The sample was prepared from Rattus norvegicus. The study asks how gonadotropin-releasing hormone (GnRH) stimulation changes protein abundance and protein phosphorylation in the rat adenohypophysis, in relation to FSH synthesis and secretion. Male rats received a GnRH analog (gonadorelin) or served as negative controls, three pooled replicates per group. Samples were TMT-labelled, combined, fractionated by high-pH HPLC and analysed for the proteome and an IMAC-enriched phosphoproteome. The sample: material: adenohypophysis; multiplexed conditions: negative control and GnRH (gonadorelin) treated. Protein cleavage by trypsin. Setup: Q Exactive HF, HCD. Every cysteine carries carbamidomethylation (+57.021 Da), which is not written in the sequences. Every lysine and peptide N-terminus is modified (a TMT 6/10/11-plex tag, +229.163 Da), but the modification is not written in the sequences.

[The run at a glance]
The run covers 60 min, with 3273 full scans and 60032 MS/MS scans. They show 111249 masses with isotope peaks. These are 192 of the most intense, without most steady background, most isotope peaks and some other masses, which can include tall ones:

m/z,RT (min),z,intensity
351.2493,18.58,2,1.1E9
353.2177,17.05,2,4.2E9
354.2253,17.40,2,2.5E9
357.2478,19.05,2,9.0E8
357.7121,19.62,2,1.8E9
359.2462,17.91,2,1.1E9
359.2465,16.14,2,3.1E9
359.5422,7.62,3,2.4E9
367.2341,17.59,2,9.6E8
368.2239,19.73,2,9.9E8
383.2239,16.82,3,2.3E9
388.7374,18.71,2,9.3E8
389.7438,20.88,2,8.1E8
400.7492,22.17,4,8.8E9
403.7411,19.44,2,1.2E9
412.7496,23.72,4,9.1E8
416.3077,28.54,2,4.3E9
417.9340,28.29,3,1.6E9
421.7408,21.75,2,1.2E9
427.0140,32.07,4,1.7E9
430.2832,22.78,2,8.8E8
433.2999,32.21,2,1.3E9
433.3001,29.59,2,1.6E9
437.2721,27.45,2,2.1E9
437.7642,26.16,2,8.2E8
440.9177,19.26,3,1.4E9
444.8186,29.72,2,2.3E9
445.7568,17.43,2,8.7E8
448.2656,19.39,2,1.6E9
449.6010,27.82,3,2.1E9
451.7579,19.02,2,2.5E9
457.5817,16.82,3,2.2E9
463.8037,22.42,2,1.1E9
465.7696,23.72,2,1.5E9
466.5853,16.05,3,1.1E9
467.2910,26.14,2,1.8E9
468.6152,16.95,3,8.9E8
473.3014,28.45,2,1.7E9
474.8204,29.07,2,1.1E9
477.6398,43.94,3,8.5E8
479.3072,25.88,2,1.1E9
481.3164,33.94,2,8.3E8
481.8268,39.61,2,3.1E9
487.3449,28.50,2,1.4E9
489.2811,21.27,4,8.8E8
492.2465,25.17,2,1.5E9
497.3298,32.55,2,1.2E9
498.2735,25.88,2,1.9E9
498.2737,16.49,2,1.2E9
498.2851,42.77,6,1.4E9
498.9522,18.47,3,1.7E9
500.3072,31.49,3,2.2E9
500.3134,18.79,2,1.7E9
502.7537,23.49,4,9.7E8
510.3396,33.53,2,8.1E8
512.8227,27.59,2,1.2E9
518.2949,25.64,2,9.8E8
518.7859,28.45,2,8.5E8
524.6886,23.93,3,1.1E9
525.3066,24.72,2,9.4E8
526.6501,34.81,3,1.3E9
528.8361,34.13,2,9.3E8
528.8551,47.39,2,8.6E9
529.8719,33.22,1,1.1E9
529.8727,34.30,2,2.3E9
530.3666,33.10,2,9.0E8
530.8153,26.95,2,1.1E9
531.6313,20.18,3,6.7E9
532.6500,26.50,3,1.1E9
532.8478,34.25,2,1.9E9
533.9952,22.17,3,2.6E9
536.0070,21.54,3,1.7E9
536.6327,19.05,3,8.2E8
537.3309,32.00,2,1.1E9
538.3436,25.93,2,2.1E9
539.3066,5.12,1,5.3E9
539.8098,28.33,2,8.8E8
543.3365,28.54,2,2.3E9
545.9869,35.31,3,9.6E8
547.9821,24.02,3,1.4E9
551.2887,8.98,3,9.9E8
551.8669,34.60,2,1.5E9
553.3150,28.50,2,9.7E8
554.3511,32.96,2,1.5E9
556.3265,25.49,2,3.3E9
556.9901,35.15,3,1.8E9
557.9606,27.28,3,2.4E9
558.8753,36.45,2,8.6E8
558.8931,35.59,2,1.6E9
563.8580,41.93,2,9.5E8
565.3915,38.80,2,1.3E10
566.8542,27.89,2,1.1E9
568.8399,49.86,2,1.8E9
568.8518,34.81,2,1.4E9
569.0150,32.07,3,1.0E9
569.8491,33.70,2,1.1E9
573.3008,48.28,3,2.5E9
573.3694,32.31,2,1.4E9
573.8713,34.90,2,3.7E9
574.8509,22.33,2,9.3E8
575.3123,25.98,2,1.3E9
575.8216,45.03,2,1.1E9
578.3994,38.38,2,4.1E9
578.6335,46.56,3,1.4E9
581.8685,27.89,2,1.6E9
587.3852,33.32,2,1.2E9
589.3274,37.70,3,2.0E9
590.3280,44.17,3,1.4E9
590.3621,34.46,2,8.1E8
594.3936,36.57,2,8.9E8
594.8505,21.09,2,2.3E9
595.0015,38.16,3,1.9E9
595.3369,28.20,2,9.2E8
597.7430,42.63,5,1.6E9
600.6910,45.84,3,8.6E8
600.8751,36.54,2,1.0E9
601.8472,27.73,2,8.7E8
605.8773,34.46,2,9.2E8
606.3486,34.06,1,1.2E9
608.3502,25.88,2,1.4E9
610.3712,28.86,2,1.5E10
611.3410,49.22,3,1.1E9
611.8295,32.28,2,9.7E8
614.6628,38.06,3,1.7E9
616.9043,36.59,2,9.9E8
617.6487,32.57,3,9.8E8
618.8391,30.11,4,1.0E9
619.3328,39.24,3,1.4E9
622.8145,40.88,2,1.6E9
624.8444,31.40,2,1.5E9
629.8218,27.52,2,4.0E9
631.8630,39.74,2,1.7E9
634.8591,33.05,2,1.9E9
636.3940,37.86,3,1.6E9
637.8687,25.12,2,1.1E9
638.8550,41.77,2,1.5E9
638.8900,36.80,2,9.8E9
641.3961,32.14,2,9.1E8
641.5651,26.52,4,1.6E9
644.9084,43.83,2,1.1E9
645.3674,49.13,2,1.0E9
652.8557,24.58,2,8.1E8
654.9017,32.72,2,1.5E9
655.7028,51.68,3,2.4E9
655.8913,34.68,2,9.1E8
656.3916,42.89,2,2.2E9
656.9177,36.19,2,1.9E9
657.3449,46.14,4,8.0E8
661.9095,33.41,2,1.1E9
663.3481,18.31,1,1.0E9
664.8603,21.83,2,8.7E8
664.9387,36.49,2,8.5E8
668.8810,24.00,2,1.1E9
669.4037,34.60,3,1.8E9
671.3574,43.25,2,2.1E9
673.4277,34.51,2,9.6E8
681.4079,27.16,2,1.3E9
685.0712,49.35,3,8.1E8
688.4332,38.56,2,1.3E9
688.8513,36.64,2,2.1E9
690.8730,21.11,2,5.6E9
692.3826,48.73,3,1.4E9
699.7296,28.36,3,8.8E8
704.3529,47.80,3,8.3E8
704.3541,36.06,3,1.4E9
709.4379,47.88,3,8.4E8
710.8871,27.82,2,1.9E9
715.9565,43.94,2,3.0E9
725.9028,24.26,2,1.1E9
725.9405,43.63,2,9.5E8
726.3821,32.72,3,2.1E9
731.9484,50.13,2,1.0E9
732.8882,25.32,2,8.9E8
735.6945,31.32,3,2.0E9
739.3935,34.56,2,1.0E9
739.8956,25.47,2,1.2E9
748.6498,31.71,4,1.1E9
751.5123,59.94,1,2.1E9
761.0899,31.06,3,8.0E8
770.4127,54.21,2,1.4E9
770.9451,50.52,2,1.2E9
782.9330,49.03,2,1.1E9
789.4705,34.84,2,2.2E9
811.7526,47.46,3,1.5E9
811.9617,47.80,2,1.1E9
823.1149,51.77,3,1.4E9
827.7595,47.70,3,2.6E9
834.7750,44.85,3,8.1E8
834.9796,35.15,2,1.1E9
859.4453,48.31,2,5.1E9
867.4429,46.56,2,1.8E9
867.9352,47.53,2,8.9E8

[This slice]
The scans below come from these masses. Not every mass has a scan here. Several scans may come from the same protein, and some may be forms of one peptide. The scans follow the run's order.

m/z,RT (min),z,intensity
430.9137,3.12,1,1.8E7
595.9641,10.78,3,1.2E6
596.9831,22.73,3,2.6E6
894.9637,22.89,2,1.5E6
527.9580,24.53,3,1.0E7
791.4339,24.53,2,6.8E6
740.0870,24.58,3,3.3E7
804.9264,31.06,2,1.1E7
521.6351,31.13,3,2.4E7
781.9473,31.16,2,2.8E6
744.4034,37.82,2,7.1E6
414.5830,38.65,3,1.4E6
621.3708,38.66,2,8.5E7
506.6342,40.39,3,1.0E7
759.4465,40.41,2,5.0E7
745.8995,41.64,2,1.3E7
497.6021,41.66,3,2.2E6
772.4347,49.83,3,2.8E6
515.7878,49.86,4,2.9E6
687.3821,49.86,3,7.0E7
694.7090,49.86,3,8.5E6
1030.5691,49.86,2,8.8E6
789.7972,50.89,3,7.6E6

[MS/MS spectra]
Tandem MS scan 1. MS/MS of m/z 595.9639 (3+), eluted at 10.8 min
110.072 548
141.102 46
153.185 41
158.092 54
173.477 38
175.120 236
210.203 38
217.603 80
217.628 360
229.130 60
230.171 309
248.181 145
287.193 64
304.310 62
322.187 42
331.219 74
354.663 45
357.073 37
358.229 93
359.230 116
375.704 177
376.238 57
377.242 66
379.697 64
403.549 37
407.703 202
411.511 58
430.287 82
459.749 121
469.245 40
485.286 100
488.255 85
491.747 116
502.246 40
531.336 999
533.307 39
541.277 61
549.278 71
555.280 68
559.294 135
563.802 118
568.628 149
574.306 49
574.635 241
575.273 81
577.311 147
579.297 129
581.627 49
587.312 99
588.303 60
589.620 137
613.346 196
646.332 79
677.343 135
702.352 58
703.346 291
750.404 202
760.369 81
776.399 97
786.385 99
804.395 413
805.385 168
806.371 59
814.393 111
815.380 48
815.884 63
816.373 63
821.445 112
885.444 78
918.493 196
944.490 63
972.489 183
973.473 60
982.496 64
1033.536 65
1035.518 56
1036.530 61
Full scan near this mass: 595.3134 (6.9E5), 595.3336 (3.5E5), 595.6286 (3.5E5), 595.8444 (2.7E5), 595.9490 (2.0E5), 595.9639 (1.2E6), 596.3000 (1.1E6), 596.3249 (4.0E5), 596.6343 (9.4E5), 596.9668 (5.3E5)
Matched peaks: 175.12 -> y1, 549.28 -> y4, 677.34 -> y5, 814.39 -> y6, 407.70 -> y6++, 885.44 -> y7, 982.50 -> y8, 491.75 -> y8++, 488.26 -> b2, 559.29 -> b3, 646.33 -> b4, 703.35 -> b5, 804.40 -> b6, 972.49 -> b8, 555.28 -> b9++, 806.37 -> b13++, 158.09 -> y1-NH3, 485.29 -> y4-CH4SO, 613.35 -> y5-CH4SO, 750.40 -> y6-CH4SO, 375.70 -> y6-CH4SO++, 821.45 -> y7-CH4SO, 918.49 -> y8-CH4SO, 459.75 -> y8-CH4SO++, 541.28 -> b3-H2O, 786.39 -> b6-H2O, 331.22 -> a1, 776.40 -> a6, 944.49 -> a8, 574.64 -> parent-CH4SO+++, 110.07 -> Imm-H, 230.17 -> cleaved tag
First choice: EEASGTPAHQM(ox)NLR
Match probability: 0.99
Alternatives: nothing close

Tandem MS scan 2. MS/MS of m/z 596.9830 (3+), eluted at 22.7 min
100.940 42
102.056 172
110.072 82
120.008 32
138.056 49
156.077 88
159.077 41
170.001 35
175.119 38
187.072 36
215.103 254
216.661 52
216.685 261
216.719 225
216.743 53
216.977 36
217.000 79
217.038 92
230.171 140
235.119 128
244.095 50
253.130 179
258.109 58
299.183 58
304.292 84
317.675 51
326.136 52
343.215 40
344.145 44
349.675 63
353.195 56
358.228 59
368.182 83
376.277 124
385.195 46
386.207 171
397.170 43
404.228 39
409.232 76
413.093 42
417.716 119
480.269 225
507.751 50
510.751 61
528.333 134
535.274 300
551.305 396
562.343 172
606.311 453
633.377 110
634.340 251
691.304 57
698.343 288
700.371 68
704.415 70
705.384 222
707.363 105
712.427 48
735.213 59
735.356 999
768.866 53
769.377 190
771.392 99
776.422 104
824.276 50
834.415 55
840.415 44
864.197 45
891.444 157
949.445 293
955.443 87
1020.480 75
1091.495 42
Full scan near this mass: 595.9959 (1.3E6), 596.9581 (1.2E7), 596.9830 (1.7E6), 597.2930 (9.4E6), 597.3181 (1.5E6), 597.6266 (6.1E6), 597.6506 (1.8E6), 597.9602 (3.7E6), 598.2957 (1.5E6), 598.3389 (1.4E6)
Matched peaks: 376.28 -> y1, 562.34 -> y3, 633.38 -> y4, 704.42 -> y5, 358.23 -> b1, 700.37 -> b4, 771.39 -> b5, 707.36 -> y13-H2O++, 102.06 -> Imm-E, 230.17 -> cleaved tag
First choice: QPMNAADGAAAGEK
Match probability: 0.90
Alternatives: nothing close

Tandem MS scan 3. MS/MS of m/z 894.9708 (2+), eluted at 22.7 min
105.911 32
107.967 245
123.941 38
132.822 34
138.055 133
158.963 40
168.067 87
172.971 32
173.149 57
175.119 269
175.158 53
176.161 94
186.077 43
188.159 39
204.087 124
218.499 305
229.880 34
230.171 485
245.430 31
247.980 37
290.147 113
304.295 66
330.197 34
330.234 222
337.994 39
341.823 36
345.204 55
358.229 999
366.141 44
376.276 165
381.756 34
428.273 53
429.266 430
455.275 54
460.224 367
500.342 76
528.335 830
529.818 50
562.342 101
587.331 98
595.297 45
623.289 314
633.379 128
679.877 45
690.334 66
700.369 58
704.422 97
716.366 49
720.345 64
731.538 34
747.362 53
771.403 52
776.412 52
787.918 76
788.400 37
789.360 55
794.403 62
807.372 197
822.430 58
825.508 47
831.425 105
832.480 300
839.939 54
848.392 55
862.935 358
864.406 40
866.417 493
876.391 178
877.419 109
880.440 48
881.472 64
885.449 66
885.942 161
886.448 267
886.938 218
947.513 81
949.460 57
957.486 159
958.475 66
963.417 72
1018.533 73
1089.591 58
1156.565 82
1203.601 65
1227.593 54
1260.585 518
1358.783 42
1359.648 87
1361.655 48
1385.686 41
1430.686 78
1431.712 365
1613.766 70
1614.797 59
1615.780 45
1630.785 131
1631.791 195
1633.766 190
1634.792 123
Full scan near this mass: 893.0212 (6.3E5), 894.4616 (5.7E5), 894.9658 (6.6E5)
The same neutral mass as scan 2, at another charge and at about the same time. The peaks in common include that scan's b1, b4, b5, y1, y3, y4 and y5.
Matched peaks: 376.28 -> y1, 562.34 -> y3, 633.38 -> y4, 704.42 -> y5, 832.48 -> y7, 947.51 -> y8, 1018.53 -> y9, 1089.59 -> y10, 1203.60 -> y11, 1431.71 -> y13, 716.37 -> y13++, 358.23 -> b1, 455.28 -> b2, 700.37 -> b4, 771.40 -> b5, 1156.57 -> b10, 1227.59 -> b11, 330.23 -> a1, 886.45 -> parent-NH3++, 230.17 -> cleaved tag
First choice: QPMNAADGAAAGEK
Match probability: 0.99
Alternatives: nothing close

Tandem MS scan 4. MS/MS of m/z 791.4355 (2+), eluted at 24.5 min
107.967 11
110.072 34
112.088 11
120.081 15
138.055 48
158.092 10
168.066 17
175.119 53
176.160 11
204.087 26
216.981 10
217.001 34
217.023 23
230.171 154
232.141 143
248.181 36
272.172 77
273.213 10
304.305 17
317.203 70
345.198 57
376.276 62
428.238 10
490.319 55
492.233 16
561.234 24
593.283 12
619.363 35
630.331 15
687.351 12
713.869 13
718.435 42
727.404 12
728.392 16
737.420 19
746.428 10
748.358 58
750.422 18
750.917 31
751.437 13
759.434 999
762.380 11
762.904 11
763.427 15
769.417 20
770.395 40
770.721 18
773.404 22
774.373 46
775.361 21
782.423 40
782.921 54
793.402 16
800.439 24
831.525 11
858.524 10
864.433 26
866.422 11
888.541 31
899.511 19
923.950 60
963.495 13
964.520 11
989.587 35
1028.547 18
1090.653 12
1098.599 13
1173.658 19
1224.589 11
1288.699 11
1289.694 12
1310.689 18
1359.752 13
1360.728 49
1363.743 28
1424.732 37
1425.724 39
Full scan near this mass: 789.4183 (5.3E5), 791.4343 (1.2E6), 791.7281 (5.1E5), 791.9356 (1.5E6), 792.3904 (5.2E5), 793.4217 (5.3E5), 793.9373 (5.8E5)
Matched peaks: 376.28 -> y1, 490.32 -> y2, 619.36 -> y3, 718.44 -> y4, 831.53 -> y5, 888.54 -> y6, 989.59 -> y7, 345.20 -> b1, 492.23 -> b2, 593.28 -> b3, 864.43 -> b6, 963.50 -> b7, 428.24 -> b2-CH4SO, 630.33 -> b4-CH4SO, 687.35 -> b5-CH4SO, 800.44 -> b6-CH4SO, 899.51 -> b7-CH4SO, 1028.55 -> b8-CH4SO, 317.20 -> a1, 759.43 -> parent-CH4SO++, 782.42 -> parent-H2O++, 782.92 -> parent-NH3++, 230.17 -> cleaved tag
First choice: DM(ox)TTGIVENK
Match probability: 0.99
Alternatives: nothing close

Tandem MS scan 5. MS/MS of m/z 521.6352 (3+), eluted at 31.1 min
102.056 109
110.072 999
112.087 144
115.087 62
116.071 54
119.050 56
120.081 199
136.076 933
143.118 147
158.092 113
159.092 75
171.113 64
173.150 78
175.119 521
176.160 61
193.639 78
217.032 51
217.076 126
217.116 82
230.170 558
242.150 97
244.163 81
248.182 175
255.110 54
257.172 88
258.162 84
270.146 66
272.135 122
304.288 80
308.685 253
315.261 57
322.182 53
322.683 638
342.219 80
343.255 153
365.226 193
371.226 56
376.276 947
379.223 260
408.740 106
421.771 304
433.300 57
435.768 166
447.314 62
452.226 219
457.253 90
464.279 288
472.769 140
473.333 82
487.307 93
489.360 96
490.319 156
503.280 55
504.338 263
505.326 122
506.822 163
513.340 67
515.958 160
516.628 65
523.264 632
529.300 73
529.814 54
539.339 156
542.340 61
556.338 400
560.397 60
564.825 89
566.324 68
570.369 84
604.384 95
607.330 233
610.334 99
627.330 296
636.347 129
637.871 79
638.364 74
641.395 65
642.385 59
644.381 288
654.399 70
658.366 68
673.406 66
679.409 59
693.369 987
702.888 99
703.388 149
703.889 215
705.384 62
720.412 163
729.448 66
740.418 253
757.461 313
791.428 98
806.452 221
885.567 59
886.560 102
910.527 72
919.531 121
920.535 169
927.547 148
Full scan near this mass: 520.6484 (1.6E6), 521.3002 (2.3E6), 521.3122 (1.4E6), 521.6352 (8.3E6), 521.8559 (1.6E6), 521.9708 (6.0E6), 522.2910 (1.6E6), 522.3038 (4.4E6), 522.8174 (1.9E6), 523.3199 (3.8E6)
Matched peaks: 175.12 -> y1, 452.23 -> y3, 523.26 -> y4, 636.35 -> y5, 693.37 -> y6, 806.45 -> y7, 919.53 -> y8, 193.64 -> b1++, 258.16 -> b2++, 322.68 -> b3++, 379.22 -> b4++, 435.77 -> b5++, 927.55 -> b6, 464.28 -> b6++, 556.34 -> b8++, 637.87 -> b9++, 158.09 -> y1-NH3, 272.14 -> y2-NH3, 627.33 -> b3-NH3, 740.42 -> b4-NH3, 910.53 -> b6-NH3, 515.96 -> parent-NH3+++, 242.15 -> int(GIA), 102.06 -> Imm-E, 112.09 -> Imm-R-NH3, 136.08 -> Imm-Y, 230.17 -> cleaved tag
First choice: REELIGIAYNR
Match probability: 0.99
Alternatives: nothing close

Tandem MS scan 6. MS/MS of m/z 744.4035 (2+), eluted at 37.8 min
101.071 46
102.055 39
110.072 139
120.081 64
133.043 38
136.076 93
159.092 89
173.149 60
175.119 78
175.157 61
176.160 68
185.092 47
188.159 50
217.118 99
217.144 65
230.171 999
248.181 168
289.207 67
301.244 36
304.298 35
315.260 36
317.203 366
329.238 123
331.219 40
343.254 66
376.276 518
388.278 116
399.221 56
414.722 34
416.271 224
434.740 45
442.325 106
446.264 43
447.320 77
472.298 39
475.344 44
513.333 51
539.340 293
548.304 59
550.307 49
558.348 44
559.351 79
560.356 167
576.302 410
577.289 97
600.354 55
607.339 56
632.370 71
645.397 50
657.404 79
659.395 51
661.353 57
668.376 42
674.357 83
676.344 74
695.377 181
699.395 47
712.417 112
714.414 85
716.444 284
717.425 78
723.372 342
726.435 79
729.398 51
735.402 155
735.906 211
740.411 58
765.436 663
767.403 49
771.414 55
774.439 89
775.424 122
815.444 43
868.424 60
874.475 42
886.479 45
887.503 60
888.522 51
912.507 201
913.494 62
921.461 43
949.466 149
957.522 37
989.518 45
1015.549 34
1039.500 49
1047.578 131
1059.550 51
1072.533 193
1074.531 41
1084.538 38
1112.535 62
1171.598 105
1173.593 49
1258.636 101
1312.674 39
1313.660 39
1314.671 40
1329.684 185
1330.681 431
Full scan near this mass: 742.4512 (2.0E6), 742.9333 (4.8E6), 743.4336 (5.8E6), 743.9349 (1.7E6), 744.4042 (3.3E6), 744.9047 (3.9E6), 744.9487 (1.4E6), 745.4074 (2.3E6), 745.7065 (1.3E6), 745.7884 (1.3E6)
Matched peaks: 376.28 -> y1, 539.34 -> y2, 668.38 -> y3, 765.44 -> y4, 912.51 -> y5, 1072.53 -> y6, 1171.60 -> y7, 317.20 -> b1, 416.27 -> b2, 576.30 -> b3, 723.37 -> b4, 949.47 -> b6, 1112.54 -> b7, 289.21 -> a1, 388.28 -> a2, 548.30 -> a3, 695.38 -> a4, 1084.54 -> a7, 735.40 -> parent-H2O++, 102.06 -> Imm-E, 120.08 -> Imm-F, 133.04 -> Imm-C(cam), 136.08 -> Imm-Y, 230.17 -> cleaved tag, 735.91 -> parent-H2O++ 13C
First choice: SVCFPEYK
Match probability: 0.99
Alternatives: nothing close

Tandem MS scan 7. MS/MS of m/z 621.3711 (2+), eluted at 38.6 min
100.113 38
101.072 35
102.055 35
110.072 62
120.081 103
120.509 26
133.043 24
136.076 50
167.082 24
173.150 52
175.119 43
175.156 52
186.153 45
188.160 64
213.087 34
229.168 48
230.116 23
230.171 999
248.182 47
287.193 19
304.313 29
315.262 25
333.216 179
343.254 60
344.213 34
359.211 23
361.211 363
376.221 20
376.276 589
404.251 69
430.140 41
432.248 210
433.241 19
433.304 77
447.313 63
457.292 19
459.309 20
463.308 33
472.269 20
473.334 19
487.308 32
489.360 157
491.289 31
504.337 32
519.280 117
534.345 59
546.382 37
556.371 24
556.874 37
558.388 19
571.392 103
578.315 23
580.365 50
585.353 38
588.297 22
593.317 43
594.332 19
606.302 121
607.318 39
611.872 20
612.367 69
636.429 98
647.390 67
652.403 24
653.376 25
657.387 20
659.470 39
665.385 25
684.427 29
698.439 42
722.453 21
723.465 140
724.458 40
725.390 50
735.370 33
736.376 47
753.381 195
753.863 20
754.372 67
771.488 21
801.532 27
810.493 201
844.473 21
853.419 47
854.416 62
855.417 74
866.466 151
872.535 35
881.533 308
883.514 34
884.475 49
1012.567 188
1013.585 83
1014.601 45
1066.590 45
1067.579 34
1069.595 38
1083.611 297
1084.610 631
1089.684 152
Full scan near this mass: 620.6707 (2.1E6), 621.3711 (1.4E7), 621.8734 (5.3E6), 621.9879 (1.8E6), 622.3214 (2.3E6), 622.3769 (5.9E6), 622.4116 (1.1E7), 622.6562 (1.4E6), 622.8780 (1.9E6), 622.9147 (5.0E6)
Matched peaks: 376.28 -> y1, 489.36 -> y2, 636.43 -> y3, 723.47 -> y4, 810.49 -> y5, 881.53 -> y6, 361.21 -> b1, 432.25 -> b2, 519.28 -> b3, 753.38 -> b5, 866.47 -> b6, 588.30 -> b4-H2O, 735.37 -> b5-H2O, 333.22 -> a1, 404.25 -> a2, 491.29 -> a3, 725.39 -> a5, 612.37 -> parent-H2O++, 120.08 -> Imm-F, 230.17 -> cleaved tag
First choice: MASSFLK
Match probability: 0.99
Alternatives: nothing close

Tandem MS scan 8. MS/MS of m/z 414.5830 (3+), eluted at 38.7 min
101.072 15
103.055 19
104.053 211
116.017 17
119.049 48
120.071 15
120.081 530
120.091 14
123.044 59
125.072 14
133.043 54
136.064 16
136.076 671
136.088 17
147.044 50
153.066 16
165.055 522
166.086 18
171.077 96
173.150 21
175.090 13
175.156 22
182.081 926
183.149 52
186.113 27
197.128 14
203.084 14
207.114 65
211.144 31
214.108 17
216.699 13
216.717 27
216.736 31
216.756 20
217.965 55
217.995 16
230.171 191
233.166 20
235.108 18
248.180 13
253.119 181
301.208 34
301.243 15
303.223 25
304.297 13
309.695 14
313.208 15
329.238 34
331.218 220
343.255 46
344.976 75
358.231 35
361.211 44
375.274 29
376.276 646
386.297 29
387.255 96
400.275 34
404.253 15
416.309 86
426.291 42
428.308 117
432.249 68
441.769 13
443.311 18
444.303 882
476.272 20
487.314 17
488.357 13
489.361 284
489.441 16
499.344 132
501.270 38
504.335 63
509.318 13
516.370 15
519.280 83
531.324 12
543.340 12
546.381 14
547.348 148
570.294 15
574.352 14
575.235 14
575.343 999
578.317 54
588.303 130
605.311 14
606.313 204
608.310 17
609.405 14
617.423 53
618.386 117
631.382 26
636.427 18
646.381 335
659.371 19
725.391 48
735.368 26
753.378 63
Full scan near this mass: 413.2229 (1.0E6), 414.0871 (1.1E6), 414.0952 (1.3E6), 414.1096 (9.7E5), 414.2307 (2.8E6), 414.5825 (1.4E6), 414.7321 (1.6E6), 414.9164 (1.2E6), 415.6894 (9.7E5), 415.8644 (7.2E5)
Same neutral mass as scan 7, at another charge and at about the same time. Recurring here: that scan's b1, b2, b3, b5, y1, y2 and y3.
Matched peaks: 376.28 -> y1, 489.36 -> y2, 636.43 -> y3, 361.21 -> b1, 432.25 -> b2, 519.28 -> b3, 606.31 -> b4, 753.38 -> b5, 501.27 -> b3-H2O, 588.30 -> b4-H2O, 735.37 -> b5-H2O, 404.25 -> a2, 578.32 -> a4, 104.05 -> Imm-M, 120.08 -> Imm-F, 230.17 -> cleaved tag
First choice: MASSFLK
Match probability: 0.98
Alternatives: nothing close

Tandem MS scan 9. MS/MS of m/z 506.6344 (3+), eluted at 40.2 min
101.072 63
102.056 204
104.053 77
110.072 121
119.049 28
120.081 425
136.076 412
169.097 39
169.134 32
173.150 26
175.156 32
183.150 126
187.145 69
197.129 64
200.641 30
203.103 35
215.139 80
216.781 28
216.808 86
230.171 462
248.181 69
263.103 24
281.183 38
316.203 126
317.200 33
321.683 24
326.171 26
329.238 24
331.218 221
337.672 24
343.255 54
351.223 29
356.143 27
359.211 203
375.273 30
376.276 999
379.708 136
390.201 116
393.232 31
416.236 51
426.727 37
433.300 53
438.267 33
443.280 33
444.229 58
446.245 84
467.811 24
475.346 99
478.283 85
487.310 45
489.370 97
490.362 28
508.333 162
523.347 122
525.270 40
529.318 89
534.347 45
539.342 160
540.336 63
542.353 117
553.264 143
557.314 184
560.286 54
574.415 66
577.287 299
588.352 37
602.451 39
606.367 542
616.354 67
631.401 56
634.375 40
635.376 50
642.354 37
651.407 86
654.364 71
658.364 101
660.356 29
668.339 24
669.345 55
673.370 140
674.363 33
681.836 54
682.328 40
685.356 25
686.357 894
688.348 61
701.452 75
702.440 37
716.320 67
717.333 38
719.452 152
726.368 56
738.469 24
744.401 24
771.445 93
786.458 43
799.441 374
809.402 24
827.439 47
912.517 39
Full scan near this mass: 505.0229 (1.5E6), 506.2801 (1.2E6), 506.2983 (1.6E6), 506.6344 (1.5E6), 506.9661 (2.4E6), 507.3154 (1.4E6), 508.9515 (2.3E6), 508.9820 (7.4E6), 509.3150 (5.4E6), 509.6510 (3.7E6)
Matched peaks: 376.28 -> y1, 606.37 -> y3, 719.45 -> y4, 331.22 -> b1, 557.31 -> b3, 686.36 -> b4, 799.44 -> b5, 912.52 -> b6, 487.31 -> y2-H2O, 588.35 -> y3-H2O, 351.22 -> y4-H2O++, 668.34 -> b4-H2O, 529.32 -> a3, 658.36 -> a4, 771.45 -> a5, 356.14 -> int(PEE), 102.06 -> Imm-E, 230.17 -> cleaved tag
First choice: TPEEILTEK
Match probability: 0.98
Alternatives: nothing close

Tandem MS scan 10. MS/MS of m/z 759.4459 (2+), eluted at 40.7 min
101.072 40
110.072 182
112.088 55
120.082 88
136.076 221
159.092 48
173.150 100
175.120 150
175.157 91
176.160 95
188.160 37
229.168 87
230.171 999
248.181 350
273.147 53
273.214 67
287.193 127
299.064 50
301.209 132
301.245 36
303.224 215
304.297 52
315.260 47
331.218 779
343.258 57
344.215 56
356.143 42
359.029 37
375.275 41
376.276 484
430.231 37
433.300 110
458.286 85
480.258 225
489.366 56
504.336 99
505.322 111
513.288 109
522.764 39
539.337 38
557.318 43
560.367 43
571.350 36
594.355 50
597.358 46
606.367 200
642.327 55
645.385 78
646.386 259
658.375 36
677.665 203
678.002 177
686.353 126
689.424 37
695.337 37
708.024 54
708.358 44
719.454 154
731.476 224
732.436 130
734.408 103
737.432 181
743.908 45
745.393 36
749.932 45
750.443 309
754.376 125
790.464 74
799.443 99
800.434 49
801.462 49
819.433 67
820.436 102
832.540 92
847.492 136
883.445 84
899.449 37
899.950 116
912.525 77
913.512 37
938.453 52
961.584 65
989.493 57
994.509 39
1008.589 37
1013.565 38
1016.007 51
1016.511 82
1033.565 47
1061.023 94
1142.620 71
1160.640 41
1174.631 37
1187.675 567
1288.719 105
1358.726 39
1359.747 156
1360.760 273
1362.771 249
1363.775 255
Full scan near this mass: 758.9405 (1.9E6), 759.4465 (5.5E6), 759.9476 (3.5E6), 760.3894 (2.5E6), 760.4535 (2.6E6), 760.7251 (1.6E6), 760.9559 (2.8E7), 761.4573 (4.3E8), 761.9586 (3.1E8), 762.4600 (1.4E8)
Same neutral mass as scan 9, in a different charge state and at about the same time. Shared peaks include that scan's b1, b3, b4, b5, b6, y1, y3 and y4.
Matched peaks: 376.28 -> y1, 505.32 -> y2, 606.37 -> y3, 719.45 -> y4, 832.54 -> y5, 961.58 -> y6, 1187.68 -> y8, 331.22 -> b1, 557.32 -> b3, 686.35 -> b4, 799.44 -> b5, 912.53 -> b6, 1013.57 -> b7, 1142.62 -> b8, 303.22 -> a1, 750.44 -> parent-H2O++, 356.14 -> int(PEE), 230.17 -> cleaved tag
First choice: TPEEILTEK
Match probability: 0.99
Alternatives: nothing close

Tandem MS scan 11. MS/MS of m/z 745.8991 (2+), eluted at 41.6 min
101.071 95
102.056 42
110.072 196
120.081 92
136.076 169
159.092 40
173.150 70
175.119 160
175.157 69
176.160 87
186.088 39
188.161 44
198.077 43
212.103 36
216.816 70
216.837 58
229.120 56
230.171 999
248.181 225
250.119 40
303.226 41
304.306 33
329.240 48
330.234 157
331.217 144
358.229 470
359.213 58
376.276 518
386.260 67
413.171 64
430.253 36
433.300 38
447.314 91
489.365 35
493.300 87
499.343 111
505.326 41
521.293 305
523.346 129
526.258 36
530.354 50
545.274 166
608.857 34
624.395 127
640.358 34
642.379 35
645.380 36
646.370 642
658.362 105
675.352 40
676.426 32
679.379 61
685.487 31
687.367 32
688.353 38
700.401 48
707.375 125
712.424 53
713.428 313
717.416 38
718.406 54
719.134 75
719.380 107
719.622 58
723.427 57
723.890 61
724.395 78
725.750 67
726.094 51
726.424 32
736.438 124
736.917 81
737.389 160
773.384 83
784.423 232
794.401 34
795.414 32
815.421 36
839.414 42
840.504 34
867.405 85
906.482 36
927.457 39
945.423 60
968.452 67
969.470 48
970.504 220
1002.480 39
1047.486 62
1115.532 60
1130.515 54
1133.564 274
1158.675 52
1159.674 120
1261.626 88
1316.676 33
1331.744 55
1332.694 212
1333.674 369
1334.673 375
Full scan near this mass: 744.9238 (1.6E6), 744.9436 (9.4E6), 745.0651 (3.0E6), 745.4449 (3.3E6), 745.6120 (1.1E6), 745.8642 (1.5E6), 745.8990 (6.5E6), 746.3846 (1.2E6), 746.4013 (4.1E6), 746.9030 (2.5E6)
Matched peaks: 376.28 -> y1, 523.35 -> y2, 624.40 -> y3, 784.42 -> y4, 970.50 -> y5, 1133.56 -> y6, 358.23 -> b1, 521.29 -> b2, 707.38 -> b3, 867.41 -> b4, 968.45 -> b5, 1115.53 -> b6, 330.23 -> a1, 493.30 -> a2, 679.38 -> a3, 839.41 -> a4, 737.39 -> parent-NH3++, 101.07 -> Imm-Q, 120.08 -> Imm-F, 136.08 -> Imm-Y, 159.09 -> Imm-W, 230.17 -> cleaved tag
First choice: QYWCTFK
Match probability: 0.99
Alternatives: nothing close

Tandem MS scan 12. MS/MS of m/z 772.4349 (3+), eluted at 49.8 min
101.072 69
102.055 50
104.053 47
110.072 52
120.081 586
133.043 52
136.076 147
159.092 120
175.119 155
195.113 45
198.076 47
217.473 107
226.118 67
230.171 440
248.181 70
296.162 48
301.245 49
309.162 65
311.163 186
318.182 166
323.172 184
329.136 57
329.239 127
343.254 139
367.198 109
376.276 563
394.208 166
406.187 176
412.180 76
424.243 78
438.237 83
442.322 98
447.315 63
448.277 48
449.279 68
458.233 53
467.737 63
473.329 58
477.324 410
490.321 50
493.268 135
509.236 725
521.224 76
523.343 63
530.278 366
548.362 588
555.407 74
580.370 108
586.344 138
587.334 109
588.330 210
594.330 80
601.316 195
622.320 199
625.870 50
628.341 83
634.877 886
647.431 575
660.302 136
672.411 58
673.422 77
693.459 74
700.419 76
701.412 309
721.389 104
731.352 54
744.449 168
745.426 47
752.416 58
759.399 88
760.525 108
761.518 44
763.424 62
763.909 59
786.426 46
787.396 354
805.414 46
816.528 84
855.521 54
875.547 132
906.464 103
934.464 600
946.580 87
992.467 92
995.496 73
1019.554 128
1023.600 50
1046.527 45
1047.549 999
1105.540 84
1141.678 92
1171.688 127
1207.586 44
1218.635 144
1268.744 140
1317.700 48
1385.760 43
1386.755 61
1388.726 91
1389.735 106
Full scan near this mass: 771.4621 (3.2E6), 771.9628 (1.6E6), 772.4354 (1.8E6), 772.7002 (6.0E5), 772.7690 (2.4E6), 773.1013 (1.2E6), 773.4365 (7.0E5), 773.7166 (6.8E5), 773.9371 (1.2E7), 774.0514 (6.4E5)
Matched peaks: 376.28 -> y1, 477.32 -> y2, 548.36 -> y3, 647.43 -> y4, 875.55 -> y6, 946.58 -> y7, 1171.69 -> y9, 586.34 -> y9++, 1268.74 -> y10, 634.88 -> y10++, 530.28 -> b3, 601.32 -> b4, 787.40 -> b5, 934.46 -> b6, 1047.55 -> b7, 625.87 -> y10-H2O++, 759.40 -> a5, 906.46 -> a6, 1019.55 -> a7, 195.11 -> int(PP), 226.12 -> int(PQ), 323.17 -> int(PPQ), 394.21 -> int(PPQA), 509.24 -> int(PPQAD), 622.32 -> int(PPQADI), 101.07 -> Imm-Q, 120.08 -> Imm-F, 159.09 -> Imm-W, 230.17 -> cleaved tag
First choice: GQN(deam)AWFLPPQADIVATK
Match probability: 0.85
Alternatives: GQ(deam)NAWFLPPQADIVATK (confidence 0.15)
The fragments leave the site open.

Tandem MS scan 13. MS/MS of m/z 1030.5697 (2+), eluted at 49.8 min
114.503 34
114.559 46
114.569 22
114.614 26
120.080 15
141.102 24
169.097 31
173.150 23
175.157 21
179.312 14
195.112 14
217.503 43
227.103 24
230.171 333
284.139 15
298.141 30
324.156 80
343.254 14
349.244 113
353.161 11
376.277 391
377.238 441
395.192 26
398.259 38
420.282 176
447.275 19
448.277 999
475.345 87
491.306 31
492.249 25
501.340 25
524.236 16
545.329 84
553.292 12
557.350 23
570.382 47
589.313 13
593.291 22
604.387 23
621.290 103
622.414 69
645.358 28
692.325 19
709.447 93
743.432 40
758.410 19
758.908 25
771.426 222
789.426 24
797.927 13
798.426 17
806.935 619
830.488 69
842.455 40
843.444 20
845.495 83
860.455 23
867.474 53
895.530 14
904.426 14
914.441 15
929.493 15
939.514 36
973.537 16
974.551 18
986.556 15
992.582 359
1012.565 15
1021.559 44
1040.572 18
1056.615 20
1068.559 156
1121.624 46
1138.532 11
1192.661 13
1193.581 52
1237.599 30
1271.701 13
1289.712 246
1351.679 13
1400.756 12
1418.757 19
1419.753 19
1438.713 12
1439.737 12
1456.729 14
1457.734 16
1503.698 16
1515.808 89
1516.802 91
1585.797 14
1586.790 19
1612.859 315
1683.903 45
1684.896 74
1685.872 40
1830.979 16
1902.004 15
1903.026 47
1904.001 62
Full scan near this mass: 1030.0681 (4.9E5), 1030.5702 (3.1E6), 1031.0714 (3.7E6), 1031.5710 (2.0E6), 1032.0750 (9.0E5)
Matched peaks: 376.28 -> y1, 475.35 -> y2, 622.41 -> y3, 709.45 -> y4, 895.53 -> y5, 992.58 -> y6, 1121.62 -> y7, 1192.66 -> y8, 1289.71 -> y9, 645.36 -> y9++, 1418.76 -> y10, 1515.81 -> y11, 758.41 -> y11++, 1612.86 -> y12, 806.94 -> y12++, 1683.90 -> y13, 842.46 -> y13++, 377.24 -> b1, 448.28 -> b2, 545.33 -> b3, 771.43 -> b5, 939.51 -> b7, 1068.56 -> b8, 1438.71 -> b11, 1585.80 -> b12, 1271.70 -> y9-H2O, 1400.76 -> y10-H2O, 797.93 -> y12-H2O++, 798.43 -> y12-NH3++, 349.24 -> a1, 420.28 -> a2, 743.43 -> a5, 1021.56 -> parent-H2O++, 141.10 -> int(AP-CO), 169.10 -> int(AP), 195.11 -> int(PP), 227.10 -> int(PE), 284.14 -> int(PW), 298.14 -> int(EPA), 324.16 -> int(PPE), 395.19 -> int(APPE), 492.25 -> int(PPEPA), 524.24 -> int(PEPAE), 621.29 -> int(PPEPAE), 120.08 -> Imm-F, 230.17 -> cleaved tag, 758.91 -> y11++ 13C, 1419.75 -> y10 13C, 1516.80 -> y11 13C, 1586.79 -> b12 13C, 1684.90 -> y13 13C
First choice: FAPPEPAEPWSFVK
Match probability: 0.99
Alternatives: nothing close

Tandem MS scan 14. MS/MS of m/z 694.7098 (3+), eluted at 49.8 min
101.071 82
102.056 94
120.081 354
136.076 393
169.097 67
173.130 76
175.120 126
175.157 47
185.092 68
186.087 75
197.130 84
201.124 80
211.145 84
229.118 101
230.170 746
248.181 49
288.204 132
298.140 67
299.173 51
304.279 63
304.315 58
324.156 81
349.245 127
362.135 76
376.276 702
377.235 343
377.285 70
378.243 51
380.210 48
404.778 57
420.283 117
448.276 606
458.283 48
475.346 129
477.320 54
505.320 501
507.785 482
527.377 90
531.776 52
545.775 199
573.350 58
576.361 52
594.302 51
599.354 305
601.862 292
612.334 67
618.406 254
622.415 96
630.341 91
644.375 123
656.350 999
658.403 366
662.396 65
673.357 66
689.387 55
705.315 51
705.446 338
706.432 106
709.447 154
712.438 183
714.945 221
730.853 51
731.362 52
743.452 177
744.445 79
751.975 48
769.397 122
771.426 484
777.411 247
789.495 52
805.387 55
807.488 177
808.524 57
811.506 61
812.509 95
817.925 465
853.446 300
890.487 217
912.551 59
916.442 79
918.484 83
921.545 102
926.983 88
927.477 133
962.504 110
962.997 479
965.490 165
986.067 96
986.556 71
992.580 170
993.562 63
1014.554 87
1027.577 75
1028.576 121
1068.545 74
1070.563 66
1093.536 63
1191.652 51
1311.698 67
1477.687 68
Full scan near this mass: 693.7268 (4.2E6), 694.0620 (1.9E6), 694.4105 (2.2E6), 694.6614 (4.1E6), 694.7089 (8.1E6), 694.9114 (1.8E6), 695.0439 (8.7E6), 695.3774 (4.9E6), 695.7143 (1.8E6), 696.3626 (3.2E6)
Matched peaks: nothing assigned
First choice: unidentified

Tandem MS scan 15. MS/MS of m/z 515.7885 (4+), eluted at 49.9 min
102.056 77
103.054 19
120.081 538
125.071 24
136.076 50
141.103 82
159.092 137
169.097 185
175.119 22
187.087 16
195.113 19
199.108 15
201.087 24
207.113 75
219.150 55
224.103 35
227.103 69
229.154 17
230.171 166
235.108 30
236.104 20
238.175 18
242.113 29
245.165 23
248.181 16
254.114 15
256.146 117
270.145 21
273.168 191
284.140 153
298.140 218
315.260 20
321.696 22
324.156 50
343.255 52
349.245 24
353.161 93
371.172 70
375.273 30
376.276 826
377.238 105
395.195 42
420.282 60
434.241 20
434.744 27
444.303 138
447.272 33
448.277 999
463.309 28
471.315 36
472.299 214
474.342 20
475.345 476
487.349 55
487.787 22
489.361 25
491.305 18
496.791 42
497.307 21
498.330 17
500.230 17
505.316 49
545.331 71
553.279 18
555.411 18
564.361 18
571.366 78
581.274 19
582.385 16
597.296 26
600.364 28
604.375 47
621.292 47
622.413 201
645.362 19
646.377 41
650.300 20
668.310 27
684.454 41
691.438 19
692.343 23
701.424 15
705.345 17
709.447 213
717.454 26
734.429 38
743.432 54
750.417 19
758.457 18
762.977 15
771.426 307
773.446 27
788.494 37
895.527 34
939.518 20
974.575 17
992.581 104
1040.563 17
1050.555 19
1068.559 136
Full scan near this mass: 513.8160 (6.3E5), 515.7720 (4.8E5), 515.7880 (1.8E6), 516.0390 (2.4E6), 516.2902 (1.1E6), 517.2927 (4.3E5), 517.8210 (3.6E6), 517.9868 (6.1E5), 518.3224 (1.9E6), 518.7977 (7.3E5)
The same neutral mass as scan 13, in a different charge state and at about the same time. The peaks in common include that scan's b8, y1, y2, y3, y4, y5, y6 and y9++.
Matched peaks: 376.28 -> y1, 475.35 -> y2, 238.18 -> y2++, 622.41 -> y3, 709.45 -> y4, 895.53 -> y5, 992.58 -> y6, 496.79 -> y6++, 645.36 -> y9++, 377.24 -> b1, 448.28 -> b2, 545.33 -> b3, 771.43 -> b5, 939.52 -> b7, 1068.56 -> b8, 691.44 -> y4-H2O, 974.58 -> y6-H2O, 487.79 -> y6-H2O++, 1050.56 -> b8-H2O, 349.25 -> a1, 420.28 -> a2, 743.43 -> a5, 1040.56 -> a8, 141.10 -> int(AP-CO), 169.10 -> int(AP), 195.11 -> int(PP), 199.11 -> int(PE-CO), 201.09 -> int(AE), 207.11 -> int(SF-CO), 227.10 -> int(PE), 235.11 -> int(SF), 256.15 -> int(PW-CO), 284.14 -> int(PW), 298.14 -> int(EPA), 324.16 -> int(PPE), 353.16 -> int(PWS-H2O), 371.17 -> int(PWS), 395.20 -> int(APPE), 581.27 -> int(PAEPW), 621.29 -> int(PPEPAE), 668.31 -> int(PAEPWS), 102.06 -> Imm-E, 120.08 -> Imm-F, 159.09 -> Imm-W, 230.17 -> cleaved tag
First choice: FAPPEPAEPWSFVK
Match probability: 0.99
Alternatives: nothing close

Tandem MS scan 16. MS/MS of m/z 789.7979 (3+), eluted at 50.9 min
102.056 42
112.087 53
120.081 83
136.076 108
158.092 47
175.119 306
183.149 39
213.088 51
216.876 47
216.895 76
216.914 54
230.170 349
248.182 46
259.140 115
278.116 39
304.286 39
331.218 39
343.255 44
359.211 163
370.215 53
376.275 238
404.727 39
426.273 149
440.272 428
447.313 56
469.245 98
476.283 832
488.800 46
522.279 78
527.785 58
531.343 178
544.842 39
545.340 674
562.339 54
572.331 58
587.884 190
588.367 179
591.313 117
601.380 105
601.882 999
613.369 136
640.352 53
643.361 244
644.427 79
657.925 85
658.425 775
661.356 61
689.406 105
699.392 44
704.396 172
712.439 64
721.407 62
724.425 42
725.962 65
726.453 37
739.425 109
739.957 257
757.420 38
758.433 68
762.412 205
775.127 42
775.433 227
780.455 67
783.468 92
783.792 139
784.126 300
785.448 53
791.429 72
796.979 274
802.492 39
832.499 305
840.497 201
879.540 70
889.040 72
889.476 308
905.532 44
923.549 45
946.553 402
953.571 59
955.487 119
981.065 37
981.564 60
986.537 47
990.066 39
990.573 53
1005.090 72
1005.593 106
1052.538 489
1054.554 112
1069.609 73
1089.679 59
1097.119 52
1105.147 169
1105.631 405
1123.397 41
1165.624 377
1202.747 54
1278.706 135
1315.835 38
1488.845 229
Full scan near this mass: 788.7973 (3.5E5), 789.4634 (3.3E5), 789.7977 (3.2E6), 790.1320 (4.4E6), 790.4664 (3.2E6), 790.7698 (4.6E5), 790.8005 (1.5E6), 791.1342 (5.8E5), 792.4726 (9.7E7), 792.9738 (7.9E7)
Matched peaks: 175.12 -> y1, 476.28 -> y4, 591.31 -> y5, 704.40 -> y6, 775.43 -> y7, 889.48 -> y8, 1052.54 -> y9, 1165.62 -> y10, 1278.71 -> y11, 1488.85 -> y13, 923.55 -> y14++, 1005.09 -> y15++, 359.21 -> b1, 522.28 -> b2, 879.54 -> b3, 440.27 -> b3++, 488.80 -> b4++, 1089.68 -> b5, 545.34 -> b5++, 1202.75 -> b6, 601.88 -> b6++, 1315.84 -> b7, 658.43 -> b7++, 739.96 -> b8++, 796.98 -> b9++, 832.50 -> b10++, 889.04 -> b11++, 946.55 -> b12++, 990.07 -> b13++, 158.09 -> y1-NH3, 259.14 -> y2-NH3, 757.42 -> y7-H2O, 981.07 -> b13-H2O++, 981.56 -> b13-NH3++, 331.22 -> a1, 783.79 -> parent-H2O+++, 784.13 -> parent-NH3+++, 278.12 -> int(YN), 102.06 -> Imm-E, 112.09 -> Imm-R-NH3, 136.08 -> Imm-Y, 230.17 -> cleaved tag, 990.57 -> b13++ 13C, 1005.59 -> y15++ 13C
First choice: EYKPLIIYNAIDSLTR
Match probability: 0.99
Alternatives: nothing close

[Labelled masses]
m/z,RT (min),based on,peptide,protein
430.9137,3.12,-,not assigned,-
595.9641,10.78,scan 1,EEASGTPAHQM(ox)NLR,Fermt2
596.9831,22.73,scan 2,QPMNAADGAAAGEK,Slc3a2
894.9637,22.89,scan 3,QPMNAADGAAAGEK,Slc3a2
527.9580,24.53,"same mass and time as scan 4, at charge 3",DM(ox)TTGIVENK,Gnaz
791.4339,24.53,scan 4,DM(ox)TTGIVENK,Gnaz
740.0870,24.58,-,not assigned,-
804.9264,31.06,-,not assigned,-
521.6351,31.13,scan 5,REELIGIAYNR,Fermt2
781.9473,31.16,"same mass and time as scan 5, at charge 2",REELIGIAYNR,Fermt2
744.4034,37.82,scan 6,SVCFPEYK,Gnaz
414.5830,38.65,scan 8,MASSFLK,Ces1c
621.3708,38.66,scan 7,MASSFLK,Ces1c
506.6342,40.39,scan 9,TPEEILTEK,Ces1c
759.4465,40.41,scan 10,TPEEILTEK,Ces1c
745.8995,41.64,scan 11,QYWCTFK,Fermt2
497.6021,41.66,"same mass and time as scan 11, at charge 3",QYWCTFK,Fermt2
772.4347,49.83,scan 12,GQN(deam)AWFLPPQADIVATK (site uncertain),Slc3a2
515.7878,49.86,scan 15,FAPPEPAEPWSFVK,Ces1c
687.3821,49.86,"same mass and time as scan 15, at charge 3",FAPPEPAEPWSFVK,Ces1c
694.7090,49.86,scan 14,not assigned,-
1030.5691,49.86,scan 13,FAPPEPAEPWSFVK,Ces1c
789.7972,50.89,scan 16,EYKPLIIYNAIDSLTR,Gnaz

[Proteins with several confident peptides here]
- Scans 1, 5 and 11: 3 peptides of FERM domain containing kindlin 2 (Fermt2, A0A8I6G699). These scans cover residues 641-647, 658-671 and 829-839 of its 927 residues.
- Scans 2, 3 and 12: 2 peptides of Amino acid transporter heavy chain SLC3A2 (Slc3a2, Q794F9). These scans cover residues 22-35 and 207-223 of its 527 residues.
- Scans 4, 6 and 16: 3 peptides of Guanine nucleotide-binding protein G(z) subunit alpha (Gnaz, P19627). These scans cover residues 68-83, 180-189 and 285-292 of its 355 residues.
- Scans 7, 8, 9, 10, 13 and 15: 3 peptides of Carboxylesterase 1C (Ces1c, P10959). These scans cover residues 65-78, 317-325 and 362-368 of its 549 residues.